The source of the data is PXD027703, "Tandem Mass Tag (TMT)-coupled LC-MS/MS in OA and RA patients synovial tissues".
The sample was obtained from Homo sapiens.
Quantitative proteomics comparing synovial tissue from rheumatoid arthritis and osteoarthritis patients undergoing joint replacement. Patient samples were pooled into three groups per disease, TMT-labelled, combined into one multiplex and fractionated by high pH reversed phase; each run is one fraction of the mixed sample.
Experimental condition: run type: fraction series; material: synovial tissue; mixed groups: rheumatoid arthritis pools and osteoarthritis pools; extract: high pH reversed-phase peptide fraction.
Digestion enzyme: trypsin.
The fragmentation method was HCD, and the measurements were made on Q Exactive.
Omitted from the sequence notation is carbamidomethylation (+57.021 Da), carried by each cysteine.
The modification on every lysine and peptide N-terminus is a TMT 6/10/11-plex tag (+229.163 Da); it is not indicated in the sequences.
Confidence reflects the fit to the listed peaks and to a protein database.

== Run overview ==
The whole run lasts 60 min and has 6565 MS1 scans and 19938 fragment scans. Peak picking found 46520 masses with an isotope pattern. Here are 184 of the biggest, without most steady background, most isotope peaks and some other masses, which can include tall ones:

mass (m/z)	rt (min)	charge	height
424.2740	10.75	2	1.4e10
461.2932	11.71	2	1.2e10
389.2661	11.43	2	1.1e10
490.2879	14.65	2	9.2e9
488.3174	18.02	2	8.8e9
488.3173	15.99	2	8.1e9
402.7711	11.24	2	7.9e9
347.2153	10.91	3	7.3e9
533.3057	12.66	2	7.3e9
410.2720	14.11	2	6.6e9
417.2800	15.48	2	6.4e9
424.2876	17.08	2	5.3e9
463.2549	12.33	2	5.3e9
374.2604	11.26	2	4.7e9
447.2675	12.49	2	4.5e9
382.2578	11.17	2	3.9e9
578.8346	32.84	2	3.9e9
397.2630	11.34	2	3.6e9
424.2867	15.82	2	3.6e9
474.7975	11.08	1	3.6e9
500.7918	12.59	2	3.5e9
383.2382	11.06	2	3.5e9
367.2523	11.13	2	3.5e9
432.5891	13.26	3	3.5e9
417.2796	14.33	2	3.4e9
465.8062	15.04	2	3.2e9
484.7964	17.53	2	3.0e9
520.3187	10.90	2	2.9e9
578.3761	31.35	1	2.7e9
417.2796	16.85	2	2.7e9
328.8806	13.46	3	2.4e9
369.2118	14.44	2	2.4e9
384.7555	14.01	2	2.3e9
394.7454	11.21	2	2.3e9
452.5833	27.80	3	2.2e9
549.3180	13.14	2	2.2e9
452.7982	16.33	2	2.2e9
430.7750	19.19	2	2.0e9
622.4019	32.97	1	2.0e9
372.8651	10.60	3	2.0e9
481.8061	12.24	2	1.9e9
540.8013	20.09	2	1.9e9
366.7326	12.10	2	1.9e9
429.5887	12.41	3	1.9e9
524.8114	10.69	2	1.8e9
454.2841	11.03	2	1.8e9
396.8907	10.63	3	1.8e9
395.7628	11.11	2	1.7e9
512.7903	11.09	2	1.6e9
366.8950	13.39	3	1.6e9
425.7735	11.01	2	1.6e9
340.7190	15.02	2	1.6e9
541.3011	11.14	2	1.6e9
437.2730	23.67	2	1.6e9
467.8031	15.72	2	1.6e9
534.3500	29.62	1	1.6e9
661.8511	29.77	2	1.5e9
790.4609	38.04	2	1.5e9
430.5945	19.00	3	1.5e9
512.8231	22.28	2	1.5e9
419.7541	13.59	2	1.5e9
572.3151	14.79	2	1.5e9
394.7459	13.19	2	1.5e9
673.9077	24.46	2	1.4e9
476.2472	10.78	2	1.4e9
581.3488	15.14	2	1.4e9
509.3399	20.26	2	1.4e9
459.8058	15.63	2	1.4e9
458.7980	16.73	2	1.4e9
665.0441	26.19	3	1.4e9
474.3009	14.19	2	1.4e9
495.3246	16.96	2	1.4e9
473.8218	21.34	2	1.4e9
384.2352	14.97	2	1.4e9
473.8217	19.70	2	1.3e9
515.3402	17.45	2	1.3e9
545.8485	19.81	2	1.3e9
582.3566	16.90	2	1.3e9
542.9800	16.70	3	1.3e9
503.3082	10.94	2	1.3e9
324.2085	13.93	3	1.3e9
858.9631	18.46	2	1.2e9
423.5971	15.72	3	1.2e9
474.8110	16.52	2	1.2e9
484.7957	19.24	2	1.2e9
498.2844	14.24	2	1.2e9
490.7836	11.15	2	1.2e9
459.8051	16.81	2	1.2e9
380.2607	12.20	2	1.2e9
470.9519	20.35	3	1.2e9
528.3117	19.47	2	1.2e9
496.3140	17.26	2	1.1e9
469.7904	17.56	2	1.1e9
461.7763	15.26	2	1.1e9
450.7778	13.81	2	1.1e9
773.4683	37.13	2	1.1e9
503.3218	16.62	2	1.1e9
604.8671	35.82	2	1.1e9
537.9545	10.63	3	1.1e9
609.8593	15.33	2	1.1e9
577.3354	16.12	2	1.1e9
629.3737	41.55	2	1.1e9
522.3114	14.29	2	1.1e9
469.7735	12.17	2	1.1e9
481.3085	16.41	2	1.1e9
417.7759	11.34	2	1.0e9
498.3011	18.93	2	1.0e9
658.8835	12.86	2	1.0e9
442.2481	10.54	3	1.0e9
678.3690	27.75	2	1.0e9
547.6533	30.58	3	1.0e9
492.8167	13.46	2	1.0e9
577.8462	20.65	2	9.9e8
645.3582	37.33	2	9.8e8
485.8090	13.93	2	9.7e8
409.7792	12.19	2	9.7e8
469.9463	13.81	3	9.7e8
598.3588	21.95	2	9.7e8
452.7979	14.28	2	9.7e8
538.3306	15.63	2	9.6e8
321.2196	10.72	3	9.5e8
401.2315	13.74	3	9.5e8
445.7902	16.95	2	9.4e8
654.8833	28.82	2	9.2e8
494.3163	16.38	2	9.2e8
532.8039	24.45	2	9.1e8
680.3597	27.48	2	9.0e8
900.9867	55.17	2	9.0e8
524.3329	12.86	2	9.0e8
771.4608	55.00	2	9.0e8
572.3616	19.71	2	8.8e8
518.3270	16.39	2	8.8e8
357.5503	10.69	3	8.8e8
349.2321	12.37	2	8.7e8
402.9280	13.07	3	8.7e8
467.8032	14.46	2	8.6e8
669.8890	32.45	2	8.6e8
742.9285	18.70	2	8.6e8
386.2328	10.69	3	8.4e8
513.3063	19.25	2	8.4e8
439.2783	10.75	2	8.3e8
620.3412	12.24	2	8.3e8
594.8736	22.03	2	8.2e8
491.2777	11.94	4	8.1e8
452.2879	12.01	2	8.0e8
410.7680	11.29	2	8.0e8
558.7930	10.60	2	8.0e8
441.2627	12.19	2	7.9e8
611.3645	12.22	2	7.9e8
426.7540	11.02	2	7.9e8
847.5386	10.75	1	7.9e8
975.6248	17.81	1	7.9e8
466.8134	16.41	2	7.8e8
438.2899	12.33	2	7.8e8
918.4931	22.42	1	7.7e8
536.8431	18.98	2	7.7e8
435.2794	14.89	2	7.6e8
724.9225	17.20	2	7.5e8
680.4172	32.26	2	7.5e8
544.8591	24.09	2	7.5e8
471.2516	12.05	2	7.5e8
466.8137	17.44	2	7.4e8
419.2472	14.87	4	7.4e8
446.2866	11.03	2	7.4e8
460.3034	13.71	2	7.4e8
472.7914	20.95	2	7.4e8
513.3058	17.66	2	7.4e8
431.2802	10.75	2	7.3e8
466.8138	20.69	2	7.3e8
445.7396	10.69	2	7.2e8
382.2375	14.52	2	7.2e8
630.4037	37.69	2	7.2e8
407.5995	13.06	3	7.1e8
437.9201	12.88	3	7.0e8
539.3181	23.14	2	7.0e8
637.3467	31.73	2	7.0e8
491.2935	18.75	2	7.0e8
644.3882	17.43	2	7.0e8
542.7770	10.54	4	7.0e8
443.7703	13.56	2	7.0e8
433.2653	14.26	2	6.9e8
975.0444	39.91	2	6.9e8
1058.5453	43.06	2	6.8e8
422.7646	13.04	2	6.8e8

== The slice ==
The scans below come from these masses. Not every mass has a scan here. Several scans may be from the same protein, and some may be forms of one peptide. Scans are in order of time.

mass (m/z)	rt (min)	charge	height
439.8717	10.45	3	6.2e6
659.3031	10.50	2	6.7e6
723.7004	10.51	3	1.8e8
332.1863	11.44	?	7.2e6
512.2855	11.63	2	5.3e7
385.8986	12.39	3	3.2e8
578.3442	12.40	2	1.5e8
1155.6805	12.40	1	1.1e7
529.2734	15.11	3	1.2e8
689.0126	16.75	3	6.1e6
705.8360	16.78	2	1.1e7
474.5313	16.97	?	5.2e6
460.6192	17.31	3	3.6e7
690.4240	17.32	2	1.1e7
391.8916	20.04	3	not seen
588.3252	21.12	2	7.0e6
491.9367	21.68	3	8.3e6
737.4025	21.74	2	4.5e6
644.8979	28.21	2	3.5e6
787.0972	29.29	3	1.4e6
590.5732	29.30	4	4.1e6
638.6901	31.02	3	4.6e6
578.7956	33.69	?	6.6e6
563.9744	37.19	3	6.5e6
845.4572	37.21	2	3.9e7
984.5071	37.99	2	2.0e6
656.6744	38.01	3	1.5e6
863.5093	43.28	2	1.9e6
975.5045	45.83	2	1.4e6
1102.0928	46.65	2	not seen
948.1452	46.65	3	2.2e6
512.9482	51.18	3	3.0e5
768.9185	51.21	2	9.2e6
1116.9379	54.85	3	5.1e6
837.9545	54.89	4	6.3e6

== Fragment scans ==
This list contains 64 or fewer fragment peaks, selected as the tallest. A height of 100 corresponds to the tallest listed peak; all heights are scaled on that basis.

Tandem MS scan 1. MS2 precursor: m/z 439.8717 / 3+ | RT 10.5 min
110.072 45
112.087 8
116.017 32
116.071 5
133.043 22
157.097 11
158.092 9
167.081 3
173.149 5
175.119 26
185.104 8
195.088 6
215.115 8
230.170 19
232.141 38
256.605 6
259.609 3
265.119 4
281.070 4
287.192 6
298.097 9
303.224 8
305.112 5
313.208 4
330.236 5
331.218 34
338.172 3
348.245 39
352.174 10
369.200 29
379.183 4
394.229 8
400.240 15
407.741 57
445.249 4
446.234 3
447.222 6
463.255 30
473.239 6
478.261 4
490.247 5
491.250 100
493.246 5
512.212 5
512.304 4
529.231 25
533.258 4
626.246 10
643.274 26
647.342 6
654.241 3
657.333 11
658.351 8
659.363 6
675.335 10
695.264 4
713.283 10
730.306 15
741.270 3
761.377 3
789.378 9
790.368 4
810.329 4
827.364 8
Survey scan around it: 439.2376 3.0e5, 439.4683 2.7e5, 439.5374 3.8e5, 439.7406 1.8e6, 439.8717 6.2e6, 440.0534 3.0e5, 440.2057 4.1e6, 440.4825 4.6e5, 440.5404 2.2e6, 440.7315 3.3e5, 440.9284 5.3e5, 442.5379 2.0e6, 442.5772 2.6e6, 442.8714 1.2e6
Putative peptide: TCPSNCHGR
Chance of being right: 99%
From: Tenascin-X (TNXB, P22105)
Fragment annotation: imm(H) 110.072 | imm(R-NH3) 112.087 | imm(C(cam)) 133.043 | y1-NH3 158.092 | y1 175.119 | y3²⁺ 185.104 | internal-HG 195.088 | y2-NH3 215.115 | cleaved tag 230.170 | y2 232.141 | y4-NH3²⁺ 256.605 | y4²⁺ 265.119 | internal-CH 298.097 | a1 303.224 | b1 331.218 | y3-NH3 352.174 | y3 369.200 | a2 463.255 | b2-H2O 473.239 | b2 491.250 | y4 529.231 | y5-NH3 626.246 | y5 643.274 | a4 647.342 | b4 675.335 | y6-NH3 713.283 | y6 730.306 | b5 789.378 | y7-NH3 810.329 | y7 827.364

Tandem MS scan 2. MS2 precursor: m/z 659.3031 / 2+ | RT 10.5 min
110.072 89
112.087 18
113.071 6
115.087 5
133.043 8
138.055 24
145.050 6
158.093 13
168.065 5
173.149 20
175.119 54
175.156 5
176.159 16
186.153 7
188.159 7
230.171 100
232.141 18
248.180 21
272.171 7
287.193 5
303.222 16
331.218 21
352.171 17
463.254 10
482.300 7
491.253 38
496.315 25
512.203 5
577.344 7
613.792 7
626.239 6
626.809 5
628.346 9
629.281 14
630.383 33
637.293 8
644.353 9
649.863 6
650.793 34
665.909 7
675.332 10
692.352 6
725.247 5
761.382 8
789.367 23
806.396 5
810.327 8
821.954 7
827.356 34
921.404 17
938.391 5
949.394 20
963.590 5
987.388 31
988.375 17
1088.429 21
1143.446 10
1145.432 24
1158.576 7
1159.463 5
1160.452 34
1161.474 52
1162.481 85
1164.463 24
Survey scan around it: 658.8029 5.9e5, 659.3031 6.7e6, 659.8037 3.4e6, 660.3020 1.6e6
Same neutral mass as scan 1, at another charge and at about the same time. Shared peaks include scan 1's b1, b2, b4, b5, y1, y2 and y7.
Putative peptide: TCPSNCHGR
Chance of being right: 99%
From: Tenascin-X (TNXB, P22105)
Fragment annotation: imm(H) 110.072 | imm(R-NH3) 112.087 | imm(C(cam)) 133.043 | y1-NH3 158.093 | y1 175.119 | cleaved tag 230.171 | y2 232.141 | a1 303.222 | b1 331.218 | y3-NH3 352.171 | a2 463.254 | b2 491.253 | y4-NH3 512.203 | y5-NH3 626.239 | p-NH3²⁺ 650.793 | b4 675.332 | a5 761.382 | b5 789.367 | y7-NH3 810.327 | y7 827.356 | y8 987.388

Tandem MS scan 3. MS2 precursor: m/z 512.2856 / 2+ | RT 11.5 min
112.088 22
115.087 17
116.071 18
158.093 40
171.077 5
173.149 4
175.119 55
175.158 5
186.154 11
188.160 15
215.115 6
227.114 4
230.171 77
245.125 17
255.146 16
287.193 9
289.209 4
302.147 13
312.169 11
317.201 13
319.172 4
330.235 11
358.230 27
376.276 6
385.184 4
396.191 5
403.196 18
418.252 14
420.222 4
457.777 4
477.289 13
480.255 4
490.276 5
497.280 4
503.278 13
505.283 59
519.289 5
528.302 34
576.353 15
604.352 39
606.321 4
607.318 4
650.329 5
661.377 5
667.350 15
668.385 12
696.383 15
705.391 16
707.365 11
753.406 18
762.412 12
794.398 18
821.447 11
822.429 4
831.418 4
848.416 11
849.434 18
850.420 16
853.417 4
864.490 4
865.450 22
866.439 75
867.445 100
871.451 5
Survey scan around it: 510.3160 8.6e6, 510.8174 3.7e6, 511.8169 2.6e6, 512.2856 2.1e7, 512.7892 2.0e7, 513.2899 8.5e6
Putative peptide: STSVTGSR
Chance of being right: 99%
From: SH3 domain-binding glutamic acid-rich-like protein 3 (SH3BGRL3, Q9H299)
Fragment annotation: imm(R-NH3) 112.088 | y1-NH3 158.093 | y1 175.119 | cleaved tag 230.171 | y2-NH3 245.125 | a1 289.209 | y3-NH3 302.147 | b1 317.201 | y3 319.172 | y4-NH3 403.196 | b2 418.252 | y4 420.222 | a3 477.289 | p-H2O²⁺ 503.278 | b3 505.283 | y5 519.289 | a4 576.353 | b4 604.352 | y6 606.321 | b5 705.391 | y7 707.365 | b6 762.412

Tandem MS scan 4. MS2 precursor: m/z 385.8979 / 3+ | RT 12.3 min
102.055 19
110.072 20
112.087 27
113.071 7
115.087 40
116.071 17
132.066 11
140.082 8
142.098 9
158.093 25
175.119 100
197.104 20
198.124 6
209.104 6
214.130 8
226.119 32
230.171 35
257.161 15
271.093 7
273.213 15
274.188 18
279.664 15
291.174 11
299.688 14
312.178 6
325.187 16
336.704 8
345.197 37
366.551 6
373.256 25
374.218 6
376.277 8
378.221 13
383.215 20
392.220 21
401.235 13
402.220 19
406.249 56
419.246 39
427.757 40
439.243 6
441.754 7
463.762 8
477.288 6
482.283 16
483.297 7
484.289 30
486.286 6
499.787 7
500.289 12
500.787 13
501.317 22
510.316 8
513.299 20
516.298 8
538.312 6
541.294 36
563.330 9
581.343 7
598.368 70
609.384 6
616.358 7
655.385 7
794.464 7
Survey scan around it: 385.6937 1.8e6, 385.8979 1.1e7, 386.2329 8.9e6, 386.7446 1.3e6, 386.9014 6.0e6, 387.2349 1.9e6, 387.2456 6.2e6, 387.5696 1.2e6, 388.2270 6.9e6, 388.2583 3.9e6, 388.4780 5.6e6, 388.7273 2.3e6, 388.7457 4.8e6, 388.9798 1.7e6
Putative peptide: DGRPQVVR
Chance of being right: 99%
From: Tenascin-X (TNXB, P22105)
Fragment annotation: imm(R-NH3) 112.087 | y1-NH3 158.093 | y1 175.119 | internal-PQ-CO 198.124 | internal-GR 214.130 | internal-PQ 226.119 | cleaved tag 230.171 | y2-NH3 257.161 | y2 274.188 | b3²⁺ 279.664 | y5-NH3²⁺ 291.174 | y5²⁺ 299.688 | internal-PQV 325.187 | b1 345.197 | y3 373.256 | b5-H2O²⁺ 383.215 | b5²⁺ 392.220 | b2 402.220 | y7²⁺ 406.249 | internal-GRPQ 439.243 | b6²⁺ 441.754 | b7-H2O²⁺ 482.283 | y4-NH3 484.289 | y4 501.317 | b3-NH3 541.294 | y5-NH3 581.343 | y5 598.368 | y7-NH3 794.464

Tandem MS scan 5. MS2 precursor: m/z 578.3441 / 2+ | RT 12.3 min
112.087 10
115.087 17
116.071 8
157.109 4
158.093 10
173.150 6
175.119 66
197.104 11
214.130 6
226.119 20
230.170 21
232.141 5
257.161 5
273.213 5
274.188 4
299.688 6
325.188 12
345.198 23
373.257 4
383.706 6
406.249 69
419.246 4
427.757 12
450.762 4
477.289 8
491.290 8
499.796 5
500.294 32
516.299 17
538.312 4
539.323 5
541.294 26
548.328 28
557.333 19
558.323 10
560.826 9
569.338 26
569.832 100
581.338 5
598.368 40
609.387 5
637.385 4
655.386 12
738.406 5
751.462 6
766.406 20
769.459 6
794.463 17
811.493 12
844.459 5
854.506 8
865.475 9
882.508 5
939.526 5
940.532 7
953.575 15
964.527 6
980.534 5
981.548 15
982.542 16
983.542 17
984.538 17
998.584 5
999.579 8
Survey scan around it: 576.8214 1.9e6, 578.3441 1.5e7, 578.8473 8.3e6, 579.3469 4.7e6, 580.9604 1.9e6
The same neutral mass as scan 4, at another charge and at about the same time. Recurring here: scan 4's b1, y1, y2, y3, y5, y5²⁺ and y7²⁺.
Putative peptide: DGRPQVVR
Chance of being right: 95%
From: Tenascin-X (TNXB, P22105)
Fragment annotation: imm(R-NH3) 112.087 | y1-H2O 157.109 | y1-NH3 158.093 | y1 175.119 | internal-GR 214.130 | internal-PQ 226.119 | cleaved tag 230.170 | y2-NH3 257.161 | y2 274.188 | y5²⁺ 299.688 | internal-PQV 325.188 | b1 345.198 | y3 373.257 | b5-NH3²⁺ 383.706 | y7²⁺ 406.249 | b7²⁺ 491.290 | b3-NH3 541.294 | b3 558.323 | p-H2O²⁺ 569.338 | p-NH3²⁺ 569.832 | y5-NH3 581.338 | y5 598.368 | b5-NH3 766.406 | y7-NH3 794.463 | y7 811.493 | a6 854.506 | b6-NH3 865.475 | b6 882.508

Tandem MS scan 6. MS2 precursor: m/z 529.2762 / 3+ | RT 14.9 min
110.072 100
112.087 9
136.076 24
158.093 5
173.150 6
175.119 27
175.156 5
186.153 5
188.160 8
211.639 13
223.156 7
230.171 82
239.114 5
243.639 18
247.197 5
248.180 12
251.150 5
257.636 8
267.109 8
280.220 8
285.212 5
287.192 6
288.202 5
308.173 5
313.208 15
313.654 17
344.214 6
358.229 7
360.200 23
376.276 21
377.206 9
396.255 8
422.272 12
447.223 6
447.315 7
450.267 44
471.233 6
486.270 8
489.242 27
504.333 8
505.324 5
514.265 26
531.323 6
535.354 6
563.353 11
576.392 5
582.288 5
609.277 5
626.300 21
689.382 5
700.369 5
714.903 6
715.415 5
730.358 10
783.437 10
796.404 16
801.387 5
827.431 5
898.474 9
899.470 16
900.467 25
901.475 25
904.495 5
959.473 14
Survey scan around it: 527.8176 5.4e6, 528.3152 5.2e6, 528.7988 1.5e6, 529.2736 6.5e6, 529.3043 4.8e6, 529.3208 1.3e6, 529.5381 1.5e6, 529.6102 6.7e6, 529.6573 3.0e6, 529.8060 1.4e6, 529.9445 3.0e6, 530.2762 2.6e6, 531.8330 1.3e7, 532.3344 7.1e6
Putative peptide: M[Oxidation]HLYGLHEGQR
Chance of being right: 99%
From: Tenascin-X (TNXB, P22105)
Fragment annotation: imm(H) 110.072 | imm(R-NH3) 112.087 | imm(Y) 136.076 | y1-NH3 158.093 | y1 175.119 | cleaved tag 230.171 | b2²⁺ 257.636 | internal-GLH 308.173 | y5²⁺ 313.654 | y3 360.200 | b1 377.206 | b2-CH4SO 450.267 | y4-H2O 471.233 | a2 486.270 | y4 489.242 | b2 514.265 | b3-CH4SO 563.353 | y5-NH3 609.277 | y5 626.300 | b5-CH4SO 783.437 | y7 796.404 | y8 959.473

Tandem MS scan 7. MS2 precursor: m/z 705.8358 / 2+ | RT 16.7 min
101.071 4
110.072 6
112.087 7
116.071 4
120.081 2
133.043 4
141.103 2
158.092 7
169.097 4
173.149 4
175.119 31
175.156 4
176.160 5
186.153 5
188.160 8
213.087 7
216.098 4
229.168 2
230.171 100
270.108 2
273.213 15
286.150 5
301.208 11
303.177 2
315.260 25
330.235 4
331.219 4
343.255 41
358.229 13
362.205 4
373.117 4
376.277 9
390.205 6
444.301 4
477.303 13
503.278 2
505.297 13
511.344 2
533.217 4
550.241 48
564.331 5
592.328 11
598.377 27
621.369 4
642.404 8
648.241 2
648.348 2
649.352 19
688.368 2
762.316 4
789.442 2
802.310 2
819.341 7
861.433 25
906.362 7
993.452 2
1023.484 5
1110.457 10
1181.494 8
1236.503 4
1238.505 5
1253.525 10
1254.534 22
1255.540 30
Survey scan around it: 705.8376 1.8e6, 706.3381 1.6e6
Putative peptide: AGFSGPDCSQR
Chance of being right: 99%
From: Tenascin-X (TNXB, P22105)
Fragment annotation: imm(Q) 101.071 | imm(R-NH3) 112.087 | imm(F) 120.081 | imm(C(cam)) 133.043 | y1-NH3 158.092 | y1 175.119 | cleaved tag 230.171 | internal-GPD 270.108 | a1 273.213 | y2-NH3 286.150 | b1 301.208 | y2 303.177 | a2 330.235 | b2 358.229 | internal-PDC 373.117 | y3 390.205 | a3 477.303 | b3 505.297 | y4-NH3 533.217 | y4 550.241 | a4 564.331 | b4 592.328 | y5-NH3 648.241 | b5 649.352 | y6 762.316 | y7-NH3 802.310 | y7 819.341 | b7 861.433 | y8 906.362 | y10 1110.457

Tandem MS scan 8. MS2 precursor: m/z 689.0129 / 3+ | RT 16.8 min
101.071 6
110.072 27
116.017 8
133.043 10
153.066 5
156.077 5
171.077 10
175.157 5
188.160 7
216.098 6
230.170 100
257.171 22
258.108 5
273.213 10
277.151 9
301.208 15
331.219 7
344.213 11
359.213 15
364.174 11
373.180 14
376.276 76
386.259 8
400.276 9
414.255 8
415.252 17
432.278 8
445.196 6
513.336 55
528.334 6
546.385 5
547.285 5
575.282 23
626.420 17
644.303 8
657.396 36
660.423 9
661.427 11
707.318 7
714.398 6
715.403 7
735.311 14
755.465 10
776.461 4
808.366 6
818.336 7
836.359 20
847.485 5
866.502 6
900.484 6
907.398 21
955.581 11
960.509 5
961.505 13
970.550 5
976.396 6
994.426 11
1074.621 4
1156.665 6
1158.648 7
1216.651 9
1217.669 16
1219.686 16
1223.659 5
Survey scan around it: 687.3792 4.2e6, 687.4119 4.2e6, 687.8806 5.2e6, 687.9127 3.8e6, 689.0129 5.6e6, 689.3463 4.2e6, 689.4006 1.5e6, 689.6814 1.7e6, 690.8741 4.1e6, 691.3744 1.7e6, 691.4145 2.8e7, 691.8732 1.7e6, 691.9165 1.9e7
Putative peptide: NACCTASTSQELHK
Chance of being right: 99%
From: Folate receptor beta (FOLR2, P14207) (or a close relative)
Fragment annotation: imm(Q) 101.071 | imm(H) 110.072 | imm(C(cam)) 133.043 | internal-SQ 216.098 | cleaved tag 230.170 | y2²⁺ 257.171 | internal-QE 258.108 | b1 344.213 | y1 376.276 | b2 415.252 | y2 513.336 | a3 547.285 | b3 575.282 | y3 626.420 | a4 707.318 | b4 735.311 | y4 755.465 | a5 808.366 | b5 836.359 | y5-NH3 866.502 | b6 907.398 | y6 970.550 | b7 994.426

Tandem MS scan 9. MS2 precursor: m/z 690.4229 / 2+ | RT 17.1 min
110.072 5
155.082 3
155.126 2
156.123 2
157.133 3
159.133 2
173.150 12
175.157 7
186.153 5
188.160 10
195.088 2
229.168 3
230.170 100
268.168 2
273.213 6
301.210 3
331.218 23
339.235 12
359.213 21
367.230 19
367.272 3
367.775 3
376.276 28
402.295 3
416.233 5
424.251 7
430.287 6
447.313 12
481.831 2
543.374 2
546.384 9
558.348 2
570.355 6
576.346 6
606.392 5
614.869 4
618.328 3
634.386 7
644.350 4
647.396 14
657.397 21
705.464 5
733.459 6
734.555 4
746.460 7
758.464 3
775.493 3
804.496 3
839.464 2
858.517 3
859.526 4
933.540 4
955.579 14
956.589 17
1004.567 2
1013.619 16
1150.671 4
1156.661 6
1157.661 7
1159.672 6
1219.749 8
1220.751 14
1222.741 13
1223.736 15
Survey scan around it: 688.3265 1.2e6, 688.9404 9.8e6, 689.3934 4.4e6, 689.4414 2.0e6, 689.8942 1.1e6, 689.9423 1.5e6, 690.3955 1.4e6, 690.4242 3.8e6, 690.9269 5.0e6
Putative peptide: HGPLVAEAK
Chance of being right: 99%
From: Tenascin-X (TNXB, P22105)
Fragment annotation: imm(H) 110.072 | cleaved tag 230.170 | internal-GPL 268.168 | a1 339.235 | b1 367.230 | y1 376.276 | b2 424.251 | y2-NH3 430.287 | y2 447.313 | y3-H2O 558.348 | a4 606.392 | b4 634.386 | y4 647.396 | a5 705.464 | b5 733.459 | y5 746.460 | b6 804.496 | b7 933.540 | y7 956.589 | b8 1004.567 | y8 1013.619

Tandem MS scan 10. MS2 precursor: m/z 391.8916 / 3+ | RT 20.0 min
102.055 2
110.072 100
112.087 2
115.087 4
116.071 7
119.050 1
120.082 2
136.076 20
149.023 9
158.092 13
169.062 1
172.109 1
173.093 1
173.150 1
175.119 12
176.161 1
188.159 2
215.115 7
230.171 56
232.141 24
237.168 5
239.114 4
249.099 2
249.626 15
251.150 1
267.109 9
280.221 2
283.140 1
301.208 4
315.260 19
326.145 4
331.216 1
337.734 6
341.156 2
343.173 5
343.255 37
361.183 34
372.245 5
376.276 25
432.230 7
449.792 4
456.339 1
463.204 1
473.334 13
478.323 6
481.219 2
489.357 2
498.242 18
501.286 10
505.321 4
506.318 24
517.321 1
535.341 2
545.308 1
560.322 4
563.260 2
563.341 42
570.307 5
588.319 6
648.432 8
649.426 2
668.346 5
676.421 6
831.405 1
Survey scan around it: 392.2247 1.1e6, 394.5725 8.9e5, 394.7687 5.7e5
Putative peptide: LYGLHEGR
Chance of being right: 99%
From: Tenascin-X (TNXB, P22105)
Fragment annotation: imm(E) 102.055 | imm(H) 110.072 | imm(R-NH3) 112.087 | imm(Y) 136.076 | y1-NH3 158.092 | y1 175.119 | y2-NH3 215.115 | cleaved tag 230.171 | y2 232.141 | internal-HE-CO 239.114 | internal-HE-H2O 249.099 | y4²⁺ 249.626 | internal-LH 251.150 | internal-HE 267.109 | a1 315.260 | y3-H2O 343.173 | b1 343.255 | y3 361.183 | a2 478.323 | y4-NH3 481.219 | y4 498.242 | b2 506.318 | a3 535.341 | b3 563.341 | a4 648.432 | y6 668.346 | b4 676.421 | y7 831.405

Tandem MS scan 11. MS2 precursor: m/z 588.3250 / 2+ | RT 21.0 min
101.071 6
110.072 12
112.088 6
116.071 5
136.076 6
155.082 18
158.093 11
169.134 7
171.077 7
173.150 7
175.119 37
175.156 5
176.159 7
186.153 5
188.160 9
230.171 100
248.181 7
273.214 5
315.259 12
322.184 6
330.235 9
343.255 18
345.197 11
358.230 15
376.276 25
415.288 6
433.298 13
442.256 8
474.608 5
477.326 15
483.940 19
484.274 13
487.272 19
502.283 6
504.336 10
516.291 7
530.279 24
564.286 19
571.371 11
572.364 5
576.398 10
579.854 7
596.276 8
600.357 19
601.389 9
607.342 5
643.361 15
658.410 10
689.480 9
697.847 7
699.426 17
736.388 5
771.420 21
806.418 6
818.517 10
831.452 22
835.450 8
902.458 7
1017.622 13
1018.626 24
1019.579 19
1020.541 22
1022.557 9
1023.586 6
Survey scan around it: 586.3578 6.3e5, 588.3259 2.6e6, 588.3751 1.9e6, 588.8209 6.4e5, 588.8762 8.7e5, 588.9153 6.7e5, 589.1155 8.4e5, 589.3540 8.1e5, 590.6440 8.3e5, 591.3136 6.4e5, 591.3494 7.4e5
Putative peptide: DGQLQMVR
Chance of being right: 98%
From: Tenascin-X (TNXB, P22105)
Fragment annotation: imm(Q) 101.071 | imm(R-NH3) 112.088 | y1-NH3 158.093 | y1 175.119 | cleaved tag 230.171 | b1 345.197 | a3 502.283 | b3 530.279 | b4 643.361 | b5 771.420 | y7 831.452 | b6 902.458

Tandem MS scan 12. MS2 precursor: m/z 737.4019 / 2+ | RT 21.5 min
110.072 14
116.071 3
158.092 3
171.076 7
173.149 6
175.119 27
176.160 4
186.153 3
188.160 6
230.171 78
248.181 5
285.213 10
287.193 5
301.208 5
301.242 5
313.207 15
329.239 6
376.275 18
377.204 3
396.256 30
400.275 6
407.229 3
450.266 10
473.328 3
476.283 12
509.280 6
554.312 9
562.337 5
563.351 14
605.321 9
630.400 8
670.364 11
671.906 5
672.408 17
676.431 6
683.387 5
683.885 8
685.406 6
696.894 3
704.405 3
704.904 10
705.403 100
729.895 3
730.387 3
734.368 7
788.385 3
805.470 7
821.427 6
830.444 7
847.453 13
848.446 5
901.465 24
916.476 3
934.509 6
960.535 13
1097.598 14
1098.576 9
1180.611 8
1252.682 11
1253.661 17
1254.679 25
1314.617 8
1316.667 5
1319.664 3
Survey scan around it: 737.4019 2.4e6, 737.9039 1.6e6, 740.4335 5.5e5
Putative peptide: M[Oxidation]HLLEETTVR
Chance of being right: 99%
From: Tenascin-X (TNXB, P22105)
Fragment annotation: imm(H) 110.072 | y1-NH3 158.092 | y1 175.119 | cleaved tag 230.171 | b1 377.204 | b2-CH4SO 450.266 | y4 476.283 | b3-CH4SO 563.351 | y5 605.321 | b4-CH4SO 676.431 | p-CH4SO²⁺ 705.403 | y6 734.368 | y7 847.453 | y8 960.535 | y9 1097.598

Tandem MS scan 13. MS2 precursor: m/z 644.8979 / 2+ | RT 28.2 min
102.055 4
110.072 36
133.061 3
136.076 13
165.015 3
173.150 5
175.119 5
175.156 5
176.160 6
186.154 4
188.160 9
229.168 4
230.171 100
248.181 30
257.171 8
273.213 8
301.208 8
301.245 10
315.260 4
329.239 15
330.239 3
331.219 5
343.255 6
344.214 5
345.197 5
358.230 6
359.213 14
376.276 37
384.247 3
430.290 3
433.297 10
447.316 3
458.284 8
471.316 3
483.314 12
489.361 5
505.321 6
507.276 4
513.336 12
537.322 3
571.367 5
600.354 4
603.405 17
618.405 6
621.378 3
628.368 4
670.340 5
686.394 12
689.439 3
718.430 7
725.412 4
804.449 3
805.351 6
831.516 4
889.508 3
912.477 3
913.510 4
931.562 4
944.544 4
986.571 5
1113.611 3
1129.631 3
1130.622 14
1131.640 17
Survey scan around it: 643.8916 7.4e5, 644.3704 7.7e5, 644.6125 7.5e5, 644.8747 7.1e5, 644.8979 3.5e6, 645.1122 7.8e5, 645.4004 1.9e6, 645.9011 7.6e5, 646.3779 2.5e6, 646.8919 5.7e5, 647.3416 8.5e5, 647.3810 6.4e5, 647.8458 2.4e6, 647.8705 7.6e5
Putative peptide: EVLN[Deamidated]GLGK
Chance of being right: 99%
From: Amine oxidase [flavin-containing] A (MAOA, P21397)
Fragment annotation: imm(E) 102.055 | cleaved tag 230.171 | a1 331.219 | b1 359.213 | y1 376.276 | a2 430.290 | y2 433.297 | b2 458.284 | b3 571.367 | y4 603.405 | b4 686.394 | y5 718.430 | y6 831.516

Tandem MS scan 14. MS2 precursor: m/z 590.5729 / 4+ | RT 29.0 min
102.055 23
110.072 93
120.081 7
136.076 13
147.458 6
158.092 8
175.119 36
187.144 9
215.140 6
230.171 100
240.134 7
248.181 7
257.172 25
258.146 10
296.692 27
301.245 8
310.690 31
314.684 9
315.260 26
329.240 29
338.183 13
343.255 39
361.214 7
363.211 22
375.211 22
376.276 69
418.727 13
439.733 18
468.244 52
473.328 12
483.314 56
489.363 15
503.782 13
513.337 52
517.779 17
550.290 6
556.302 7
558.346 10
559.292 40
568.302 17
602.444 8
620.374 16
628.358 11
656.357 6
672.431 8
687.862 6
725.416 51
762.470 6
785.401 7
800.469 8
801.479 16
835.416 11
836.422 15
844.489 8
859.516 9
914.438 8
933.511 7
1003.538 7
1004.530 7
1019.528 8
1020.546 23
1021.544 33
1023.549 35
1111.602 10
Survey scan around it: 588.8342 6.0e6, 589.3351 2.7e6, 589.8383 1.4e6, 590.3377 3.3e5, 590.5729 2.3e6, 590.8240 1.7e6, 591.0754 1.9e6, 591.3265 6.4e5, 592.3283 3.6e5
Putative peptide: VPGHEEGVTISGLEPDHK
Chance of being right: 99%
From: Tenascin-X (TNXB, P22105)
Fragment annotation: imm(E) 102.055 | imm(H) 110.072 | internal-TI-CO 187.144 | internal-TI 215.140 | cleaved tag 230.171 | internal-GVT-H2O 240.134 | y2²⁺ 257.172 | internal-GVT 258.146 | a1 301.245 | b4²⁺ 310.690 | y3²⁺ 314.684 | b1 329.240 | y4²⁺ 363.211 | b5²⁺ 375.211 | y1 376.276 | y5-H2O²⁺ 418.727 | b6²⁺ 439.733 | b7²⁺ 468.244 | b3 483.314 | y7-H2O²⁺ 503.782 | y2 513.337 | b8²⁺ 517.779 | y8²⁺ 556.302 | b9-H2O²⁺ 559.292 | b9²⁺ 568.302 | b4 620.374 | y3 628.358 | b12-H2O²⁺ 687.862 | y4 725.416 | y8 1111.602

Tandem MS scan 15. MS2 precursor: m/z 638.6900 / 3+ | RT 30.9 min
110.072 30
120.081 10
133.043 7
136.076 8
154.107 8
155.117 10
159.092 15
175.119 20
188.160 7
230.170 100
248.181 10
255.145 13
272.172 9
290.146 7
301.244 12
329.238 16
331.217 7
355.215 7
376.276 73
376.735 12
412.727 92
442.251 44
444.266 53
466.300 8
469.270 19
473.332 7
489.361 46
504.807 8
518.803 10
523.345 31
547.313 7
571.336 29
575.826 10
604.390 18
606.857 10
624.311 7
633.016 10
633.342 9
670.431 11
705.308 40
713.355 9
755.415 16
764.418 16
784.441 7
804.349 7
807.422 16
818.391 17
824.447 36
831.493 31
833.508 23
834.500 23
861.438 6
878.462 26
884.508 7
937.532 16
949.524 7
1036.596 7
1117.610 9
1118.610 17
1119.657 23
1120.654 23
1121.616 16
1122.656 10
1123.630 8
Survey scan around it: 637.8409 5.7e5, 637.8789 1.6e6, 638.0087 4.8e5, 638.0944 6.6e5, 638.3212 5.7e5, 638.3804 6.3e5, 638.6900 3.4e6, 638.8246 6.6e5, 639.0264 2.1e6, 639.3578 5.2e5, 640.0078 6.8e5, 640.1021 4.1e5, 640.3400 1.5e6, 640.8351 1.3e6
Putative peptide: PRPEDIVNCDLK
Chance of being right: 99%
From: Alpha-parvin (PARVA, Q9NVD7)
Fragment annotation: imm(C(cam)) 133.043 | cleaved tag 230.170 | b4²⁺ 355.215 | y1 376.276 | b5²⁺ 412.727 | b2-NH3 466.300 | b6²⁺ 469.270 | y2 489.361 | b7²⁺ 518.803 | b8²⁺ 575.826 | y3 604.390 | p-NH3³⁺ 633.016 | b10²⁺ 713.355 | y4 764.418 | b5-NH3 807.422 | b5 824.447 | y5-NH3 861.438 | y5 878.462 | b6 937.532 | b7 1036.596

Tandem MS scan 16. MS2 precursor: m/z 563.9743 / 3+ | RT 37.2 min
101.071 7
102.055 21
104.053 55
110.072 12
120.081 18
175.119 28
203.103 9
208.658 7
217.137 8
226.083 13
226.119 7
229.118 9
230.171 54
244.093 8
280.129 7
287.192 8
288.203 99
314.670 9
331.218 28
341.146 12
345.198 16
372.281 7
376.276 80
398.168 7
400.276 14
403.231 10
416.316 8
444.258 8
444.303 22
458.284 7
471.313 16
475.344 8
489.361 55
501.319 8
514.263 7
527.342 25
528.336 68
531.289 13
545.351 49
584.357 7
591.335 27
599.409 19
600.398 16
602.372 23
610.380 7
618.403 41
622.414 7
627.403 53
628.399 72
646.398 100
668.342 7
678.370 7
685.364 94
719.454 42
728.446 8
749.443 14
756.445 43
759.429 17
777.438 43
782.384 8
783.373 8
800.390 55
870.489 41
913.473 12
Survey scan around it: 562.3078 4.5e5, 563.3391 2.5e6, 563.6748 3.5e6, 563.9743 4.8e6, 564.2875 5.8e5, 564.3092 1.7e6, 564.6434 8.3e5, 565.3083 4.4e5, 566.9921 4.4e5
Putative peptide: TITTMIDGPQDLR
Chance of being right: 99%
From: Tenascin-X (TNXB, P22105)
Fragment annotation: imm(Q) 101.071 | imm(M) 104.053 | y1 175.119 | internal-TT 203.103 | internal-PQ 226.119 | internal-ID 229.118 | cleaved tag 230.171 | internal-QD 244.093 | y2 288.203 | b1 331.218 | internal-PQD 341.146 | internal-DGPQ 398.168 | y3 403.231 | b2 444.303 | y4-NH3 514.263 | b3-H2O 527.342 | y4 531.289 | b3 545.351 | b4 646.398 | y6-NH3 668.342 | y6 685.364 | a5 749.443 | b5-H2O 759.429 | b5 777.438 | y7-H2O 782.384 | y7 800.390 | y8 913.473
Likely also present: GLAGVENVTELK, charge 3, m/z 563.34; its peaks: y1 376.276 | b2 400.276 | b3 471.313 | y2 489.361 | b4 528.336 | y3 618.403 | b5 627.403 | y4 719.454 | b6 756.445 | b7 870.489

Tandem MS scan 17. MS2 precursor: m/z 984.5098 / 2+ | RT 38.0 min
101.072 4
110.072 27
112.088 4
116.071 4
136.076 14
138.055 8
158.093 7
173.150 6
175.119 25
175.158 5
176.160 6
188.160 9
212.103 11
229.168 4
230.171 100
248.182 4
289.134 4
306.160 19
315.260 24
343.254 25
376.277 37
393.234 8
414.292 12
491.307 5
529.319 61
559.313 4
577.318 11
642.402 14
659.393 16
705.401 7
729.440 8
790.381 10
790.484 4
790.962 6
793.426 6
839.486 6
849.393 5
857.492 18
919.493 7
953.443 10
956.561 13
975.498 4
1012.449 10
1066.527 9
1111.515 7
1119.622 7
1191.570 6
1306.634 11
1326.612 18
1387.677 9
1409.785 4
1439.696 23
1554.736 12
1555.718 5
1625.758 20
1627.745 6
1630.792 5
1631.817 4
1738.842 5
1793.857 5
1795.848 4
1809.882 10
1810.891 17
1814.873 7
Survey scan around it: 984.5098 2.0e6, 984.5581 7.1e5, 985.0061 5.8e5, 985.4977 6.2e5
Putative peptide: IADISQVYTQNAEMR
Chance of being right: 99%
From: Proteasome subunit alpha type-6 (PSMA6, P60900)
Fragment annotation: imm(Q) 101.072 | imm(R-NH3) 112.088 | imm(Y) 136.076 | y1-NH3 158.093 | y1 175.119 | cleaved tag 230.171 | y2-NH3 289.134 | y2 306.160 | a1 315.260 | b1 343.254 | b2 414.292 | b3 529.319 | b4 642.402 | b5 729.440 | b6-H2O 839.486 | y7 849.393 | b6 857.492 | b7 956.561 | p-H2O²⁺ 975.498 | y8 1012.449 | y9 1111.515 | b8 1119.622 | y11 1326.612 | y12 1439.696 | y13 1554.736 | y14 1625.758

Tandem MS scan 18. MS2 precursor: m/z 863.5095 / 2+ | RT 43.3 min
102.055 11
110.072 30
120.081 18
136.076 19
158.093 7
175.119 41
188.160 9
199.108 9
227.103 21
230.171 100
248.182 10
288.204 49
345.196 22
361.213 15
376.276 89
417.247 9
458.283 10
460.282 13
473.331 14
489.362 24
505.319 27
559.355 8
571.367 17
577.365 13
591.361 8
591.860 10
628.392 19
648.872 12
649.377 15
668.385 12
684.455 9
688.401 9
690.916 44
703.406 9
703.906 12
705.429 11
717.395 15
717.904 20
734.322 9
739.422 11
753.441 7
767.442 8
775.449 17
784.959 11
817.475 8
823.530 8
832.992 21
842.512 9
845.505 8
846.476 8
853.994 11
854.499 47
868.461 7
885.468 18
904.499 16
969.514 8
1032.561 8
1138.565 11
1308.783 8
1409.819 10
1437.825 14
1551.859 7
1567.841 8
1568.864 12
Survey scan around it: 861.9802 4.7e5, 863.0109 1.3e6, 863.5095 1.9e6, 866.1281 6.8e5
Putative peptide: no reliable match

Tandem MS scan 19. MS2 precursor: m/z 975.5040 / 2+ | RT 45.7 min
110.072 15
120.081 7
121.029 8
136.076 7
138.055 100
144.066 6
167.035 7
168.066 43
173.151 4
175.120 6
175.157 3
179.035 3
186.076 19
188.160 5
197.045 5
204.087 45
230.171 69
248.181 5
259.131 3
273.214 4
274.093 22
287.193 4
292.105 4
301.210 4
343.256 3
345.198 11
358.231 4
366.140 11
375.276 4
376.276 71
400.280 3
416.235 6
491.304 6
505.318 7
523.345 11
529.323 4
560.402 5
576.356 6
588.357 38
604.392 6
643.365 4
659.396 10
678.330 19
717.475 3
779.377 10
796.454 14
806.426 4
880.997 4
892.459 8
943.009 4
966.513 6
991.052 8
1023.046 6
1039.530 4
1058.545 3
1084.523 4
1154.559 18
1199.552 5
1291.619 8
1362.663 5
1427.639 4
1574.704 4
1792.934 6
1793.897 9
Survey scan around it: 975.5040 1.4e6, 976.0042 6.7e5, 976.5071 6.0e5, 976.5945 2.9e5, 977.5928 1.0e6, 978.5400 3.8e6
Putative peptide: DAFDTLFDHAPDK
Chance of being right: 99%
From: Alpha-parvin (PARVA, Q9NVD7) (or a close relative)
Fragment annotation: imm(H) 110.072 | imm(F) 120.081 | cleaved tag 230.171 | b1 345.198 | y1 376.276 | b2 416.235 | y2 491.304 | y3 588.357 | y4 659.396 | b4 678.330 | b5 779.377 | y5 796.454 | b6 892.459 | b7 1039.530 | y7 1058.545 | b8 1154.559 | b9 1291.619 | b10 1362.663

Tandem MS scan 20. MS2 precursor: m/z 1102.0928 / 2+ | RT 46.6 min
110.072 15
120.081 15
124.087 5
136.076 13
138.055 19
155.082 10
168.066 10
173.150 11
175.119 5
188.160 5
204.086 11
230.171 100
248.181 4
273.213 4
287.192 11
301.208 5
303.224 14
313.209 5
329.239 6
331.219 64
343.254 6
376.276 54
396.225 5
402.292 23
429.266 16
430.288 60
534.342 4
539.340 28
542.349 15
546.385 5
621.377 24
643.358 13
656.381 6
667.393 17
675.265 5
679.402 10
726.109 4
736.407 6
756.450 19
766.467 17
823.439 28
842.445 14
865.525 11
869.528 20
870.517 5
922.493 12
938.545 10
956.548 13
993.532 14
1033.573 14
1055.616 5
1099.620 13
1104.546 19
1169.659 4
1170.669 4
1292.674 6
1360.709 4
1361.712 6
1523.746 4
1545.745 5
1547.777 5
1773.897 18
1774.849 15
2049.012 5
Putative peptide: TVPEGEFDSFVVQYK
Chance of being right: 99%
From: Tenascin-X (TNXB, P22105)
Fragment annotation: imm(F) 120.081 | imm(Y) 136.076 | cleaved tag 230.171 | a1 303.224 | b1 331.219 | y1 376.276 | a2 402.292 | b2 430.288 | y2 539.340 | b4 656.381 | y3 667.393 | internal-PEGEFD 675.265 | y4 766.467 | b6 842.445 | y5 865.525 | y7 1099.620 | b8 1104.546 | y9 1361.712 | y11 1547.777 | y13 1773.897

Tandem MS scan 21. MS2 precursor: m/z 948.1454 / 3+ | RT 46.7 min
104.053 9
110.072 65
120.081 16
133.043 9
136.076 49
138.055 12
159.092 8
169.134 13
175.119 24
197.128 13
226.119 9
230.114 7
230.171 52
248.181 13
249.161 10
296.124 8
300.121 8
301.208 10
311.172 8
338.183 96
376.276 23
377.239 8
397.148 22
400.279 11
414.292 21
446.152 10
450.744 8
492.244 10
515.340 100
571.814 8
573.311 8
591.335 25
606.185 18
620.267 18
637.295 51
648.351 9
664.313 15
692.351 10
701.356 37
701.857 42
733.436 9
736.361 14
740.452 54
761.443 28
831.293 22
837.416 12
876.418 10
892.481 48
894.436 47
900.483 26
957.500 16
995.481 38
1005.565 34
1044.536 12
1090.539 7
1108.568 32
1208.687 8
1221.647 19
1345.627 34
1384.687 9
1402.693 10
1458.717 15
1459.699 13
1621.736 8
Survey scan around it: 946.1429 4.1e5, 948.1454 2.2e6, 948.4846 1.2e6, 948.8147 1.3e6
Putative peptide: ALTPQCGSGEDLYILTGTVPSDYR
Chance of being right: 99%
From: Endonuclease domain-containing 1 protein (ENDOD1, O94919)
Fragment annotation: imm(C(cam)) 133.043 | imm(Y) 136.076 | internal-VP-CO 169.134 | y1 175.119 | internal-VP 197.128 | internal-PQ 226.119 | cleaved tag 230.171 | internal-PSD 300.121 | b1 301.208 | y2 338.183 | b2 414.292 | b3 515.340 | y5-NH3 620.267 | y5 637.295 | y6 736.361 | b5 740.452 | y7 837.416 | y8-H2O 876.418 | y8 894.436 | b6 900.483 | b7 957.500 | y9 995.481 | b8 1044.536 | y10 1108.568 | y11 1221.647 | b11 1345.627 | b12 1458.717

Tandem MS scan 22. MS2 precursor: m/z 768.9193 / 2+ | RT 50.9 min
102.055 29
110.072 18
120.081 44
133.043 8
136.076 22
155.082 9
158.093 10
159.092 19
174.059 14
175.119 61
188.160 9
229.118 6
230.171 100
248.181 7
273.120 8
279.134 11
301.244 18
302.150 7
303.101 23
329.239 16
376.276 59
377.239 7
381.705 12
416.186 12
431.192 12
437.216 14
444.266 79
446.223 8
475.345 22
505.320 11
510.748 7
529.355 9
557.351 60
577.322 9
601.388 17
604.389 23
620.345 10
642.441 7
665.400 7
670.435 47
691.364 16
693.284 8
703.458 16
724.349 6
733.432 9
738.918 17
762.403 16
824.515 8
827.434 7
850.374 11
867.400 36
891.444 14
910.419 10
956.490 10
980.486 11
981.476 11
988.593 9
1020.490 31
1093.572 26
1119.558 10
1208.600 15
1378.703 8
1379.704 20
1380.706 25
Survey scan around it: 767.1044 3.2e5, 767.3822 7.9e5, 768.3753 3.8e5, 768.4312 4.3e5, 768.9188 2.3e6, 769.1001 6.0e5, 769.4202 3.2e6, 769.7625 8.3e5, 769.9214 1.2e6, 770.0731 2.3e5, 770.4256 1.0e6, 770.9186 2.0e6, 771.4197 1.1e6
Putative peptide: VDIIPGFEFDR
Chance of being right: 99%
From: Aminopeptidase B (RNPEP, Q9H4A4)
Fragment annotation: imm(E) 102.055 | imm(F) 120.081 | y1-NH3 158.093 | y1 175.119 | cleaved tag 230.171 | y2-NH3 273.120 | a1 301.244 | internal-PGF 302.150 | b1 329.239 | internal-PGFE 431.192 | y3 437.216 | b2 444.266 | a3 529.355 | b3 557.351 | a4 642.441 | b4 670.435 | b6 824.515 | y7-NH3 850.374 | y7 867.400 | y8 980.486 | y9 1093.572 | y10 1208.600

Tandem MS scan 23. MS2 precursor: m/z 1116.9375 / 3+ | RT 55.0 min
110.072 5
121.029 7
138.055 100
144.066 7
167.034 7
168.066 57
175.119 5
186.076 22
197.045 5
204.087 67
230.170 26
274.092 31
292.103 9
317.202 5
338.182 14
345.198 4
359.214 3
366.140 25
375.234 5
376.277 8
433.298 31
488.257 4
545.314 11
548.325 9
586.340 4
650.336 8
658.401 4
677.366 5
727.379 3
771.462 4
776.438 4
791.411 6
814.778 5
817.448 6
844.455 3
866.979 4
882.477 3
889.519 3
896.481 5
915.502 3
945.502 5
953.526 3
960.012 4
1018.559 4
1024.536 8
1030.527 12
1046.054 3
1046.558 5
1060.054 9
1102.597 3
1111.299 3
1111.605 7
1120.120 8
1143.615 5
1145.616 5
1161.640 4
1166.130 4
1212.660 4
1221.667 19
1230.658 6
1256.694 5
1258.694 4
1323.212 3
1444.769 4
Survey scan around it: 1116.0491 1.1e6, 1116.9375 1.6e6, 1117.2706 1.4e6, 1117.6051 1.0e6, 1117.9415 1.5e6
Putative peptide: EEPPRPEFLEQPLLGELTVTGVTPDSLR
Chance of being right: 90%
From: Tenascin-X (TNXB, P22105)
Fragment annotation: y1 175.119 | cleaved tag 230.170 | b1 359.214 | y3 375.234 | b2 488.257 | b10²⁺ 727.379 | b11²⁺ 791.411 | y8 844.455 | b13²⁺ 896.481 | y9 945.502 | b16²⁺ 1046.054 | b7-H2O 1046.558 | b17²⁺ 1102.597 | y11 1145.616 | y12 1258.694 | y14 1444.769

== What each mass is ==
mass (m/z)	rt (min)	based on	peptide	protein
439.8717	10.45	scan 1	TCPSNCHGR	TNXB
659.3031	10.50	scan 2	TCPSNCHGR	TNXB
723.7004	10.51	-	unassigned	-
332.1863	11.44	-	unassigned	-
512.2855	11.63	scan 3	STSVTGSR	SH3BGRL3
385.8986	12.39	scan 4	DGRPQVVR	TNXB
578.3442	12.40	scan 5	DGRPQVVR	TNXB
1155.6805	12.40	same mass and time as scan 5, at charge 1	DGRPQVVR	TNXB
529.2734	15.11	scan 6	M[Oxidation]HLYGLHEGQR	TNXB
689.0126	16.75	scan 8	NACCTASTSQELHK	FOLR2 (or a close relative)
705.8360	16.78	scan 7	AGFSGPDCSQR	TNXB
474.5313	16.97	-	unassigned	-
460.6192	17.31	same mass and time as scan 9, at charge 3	HGPLVAEAK	TNXB
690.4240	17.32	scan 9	HGPLVAEAK	TNXB
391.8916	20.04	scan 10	LYGLHEGR	TNXB
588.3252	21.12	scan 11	DGQLQMVR	TNXB
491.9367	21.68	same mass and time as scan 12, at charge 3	M[Oxidation]HLLEETTVR	TNXB
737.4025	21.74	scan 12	M[Oxidation]HLLEETTVR	TNXB
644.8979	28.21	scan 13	EVLN[Deamidated]GLGK	MAOA
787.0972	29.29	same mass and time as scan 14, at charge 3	VPGHEEGVTISGLEPDHK	TNXB
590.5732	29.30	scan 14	VPGHEEGVTISGLEPDHK	TNXB
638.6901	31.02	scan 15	PRPEDIVNCDLK	PARVA
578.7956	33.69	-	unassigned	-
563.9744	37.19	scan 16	TITTMIDGPQDLR	TNXB
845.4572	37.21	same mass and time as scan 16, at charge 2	TITTMIDGPQDLR	TNXB
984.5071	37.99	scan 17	IADISQVYTQNAEMR	PSMA6
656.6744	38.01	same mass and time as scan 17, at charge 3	IADISQVYTQNAEMR	PSMA6
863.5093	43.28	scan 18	unassigned	-
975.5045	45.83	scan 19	DAFDTLFDHAPDK	PARVA (or a close relative)
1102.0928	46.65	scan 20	TVPEGEFDSFVVQYK	TNXB
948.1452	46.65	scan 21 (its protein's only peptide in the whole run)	ALTPQCGSGEDLYILTGTVPSDYR	ENDOD1 (rests on one peptide)
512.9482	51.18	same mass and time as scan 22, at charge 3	VDIIPGFEFDR	RNPEP
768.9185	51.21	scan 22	VDIIPGFEFDR	RNPEP
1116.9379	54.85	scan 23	EEPPRPEFLEQPLLGELTVTGVTPDSLR	TNXB
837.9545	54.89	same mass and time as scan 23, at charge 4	EEPPRPEFLEQPLLGELTVTGVTPDSLR	TNXB

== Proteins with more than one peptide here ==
- Scans 1, 2, 4, 5, 6, 7, 9, 10, 11, 12, 14, 16, 20 and 23: 12 peptides of Tenascin-X (TNXB, P22105). These scans cover residues 237-247, 620-628, 757-766, 835-847, 1139-1147, 1251-1278, 1438-1448, 1598-1612, 1919-1926, 2033-2050, 2133-2140 and 2163-2170 of its 4244 residues.
- Scans 15 and 19: 2 peptides of Alpha-parvin (PARVA, Q9NVD7). These scans cover residues 248-260 and 344-355 of its 372 residues. 1 of the peptides could also come from a close relative.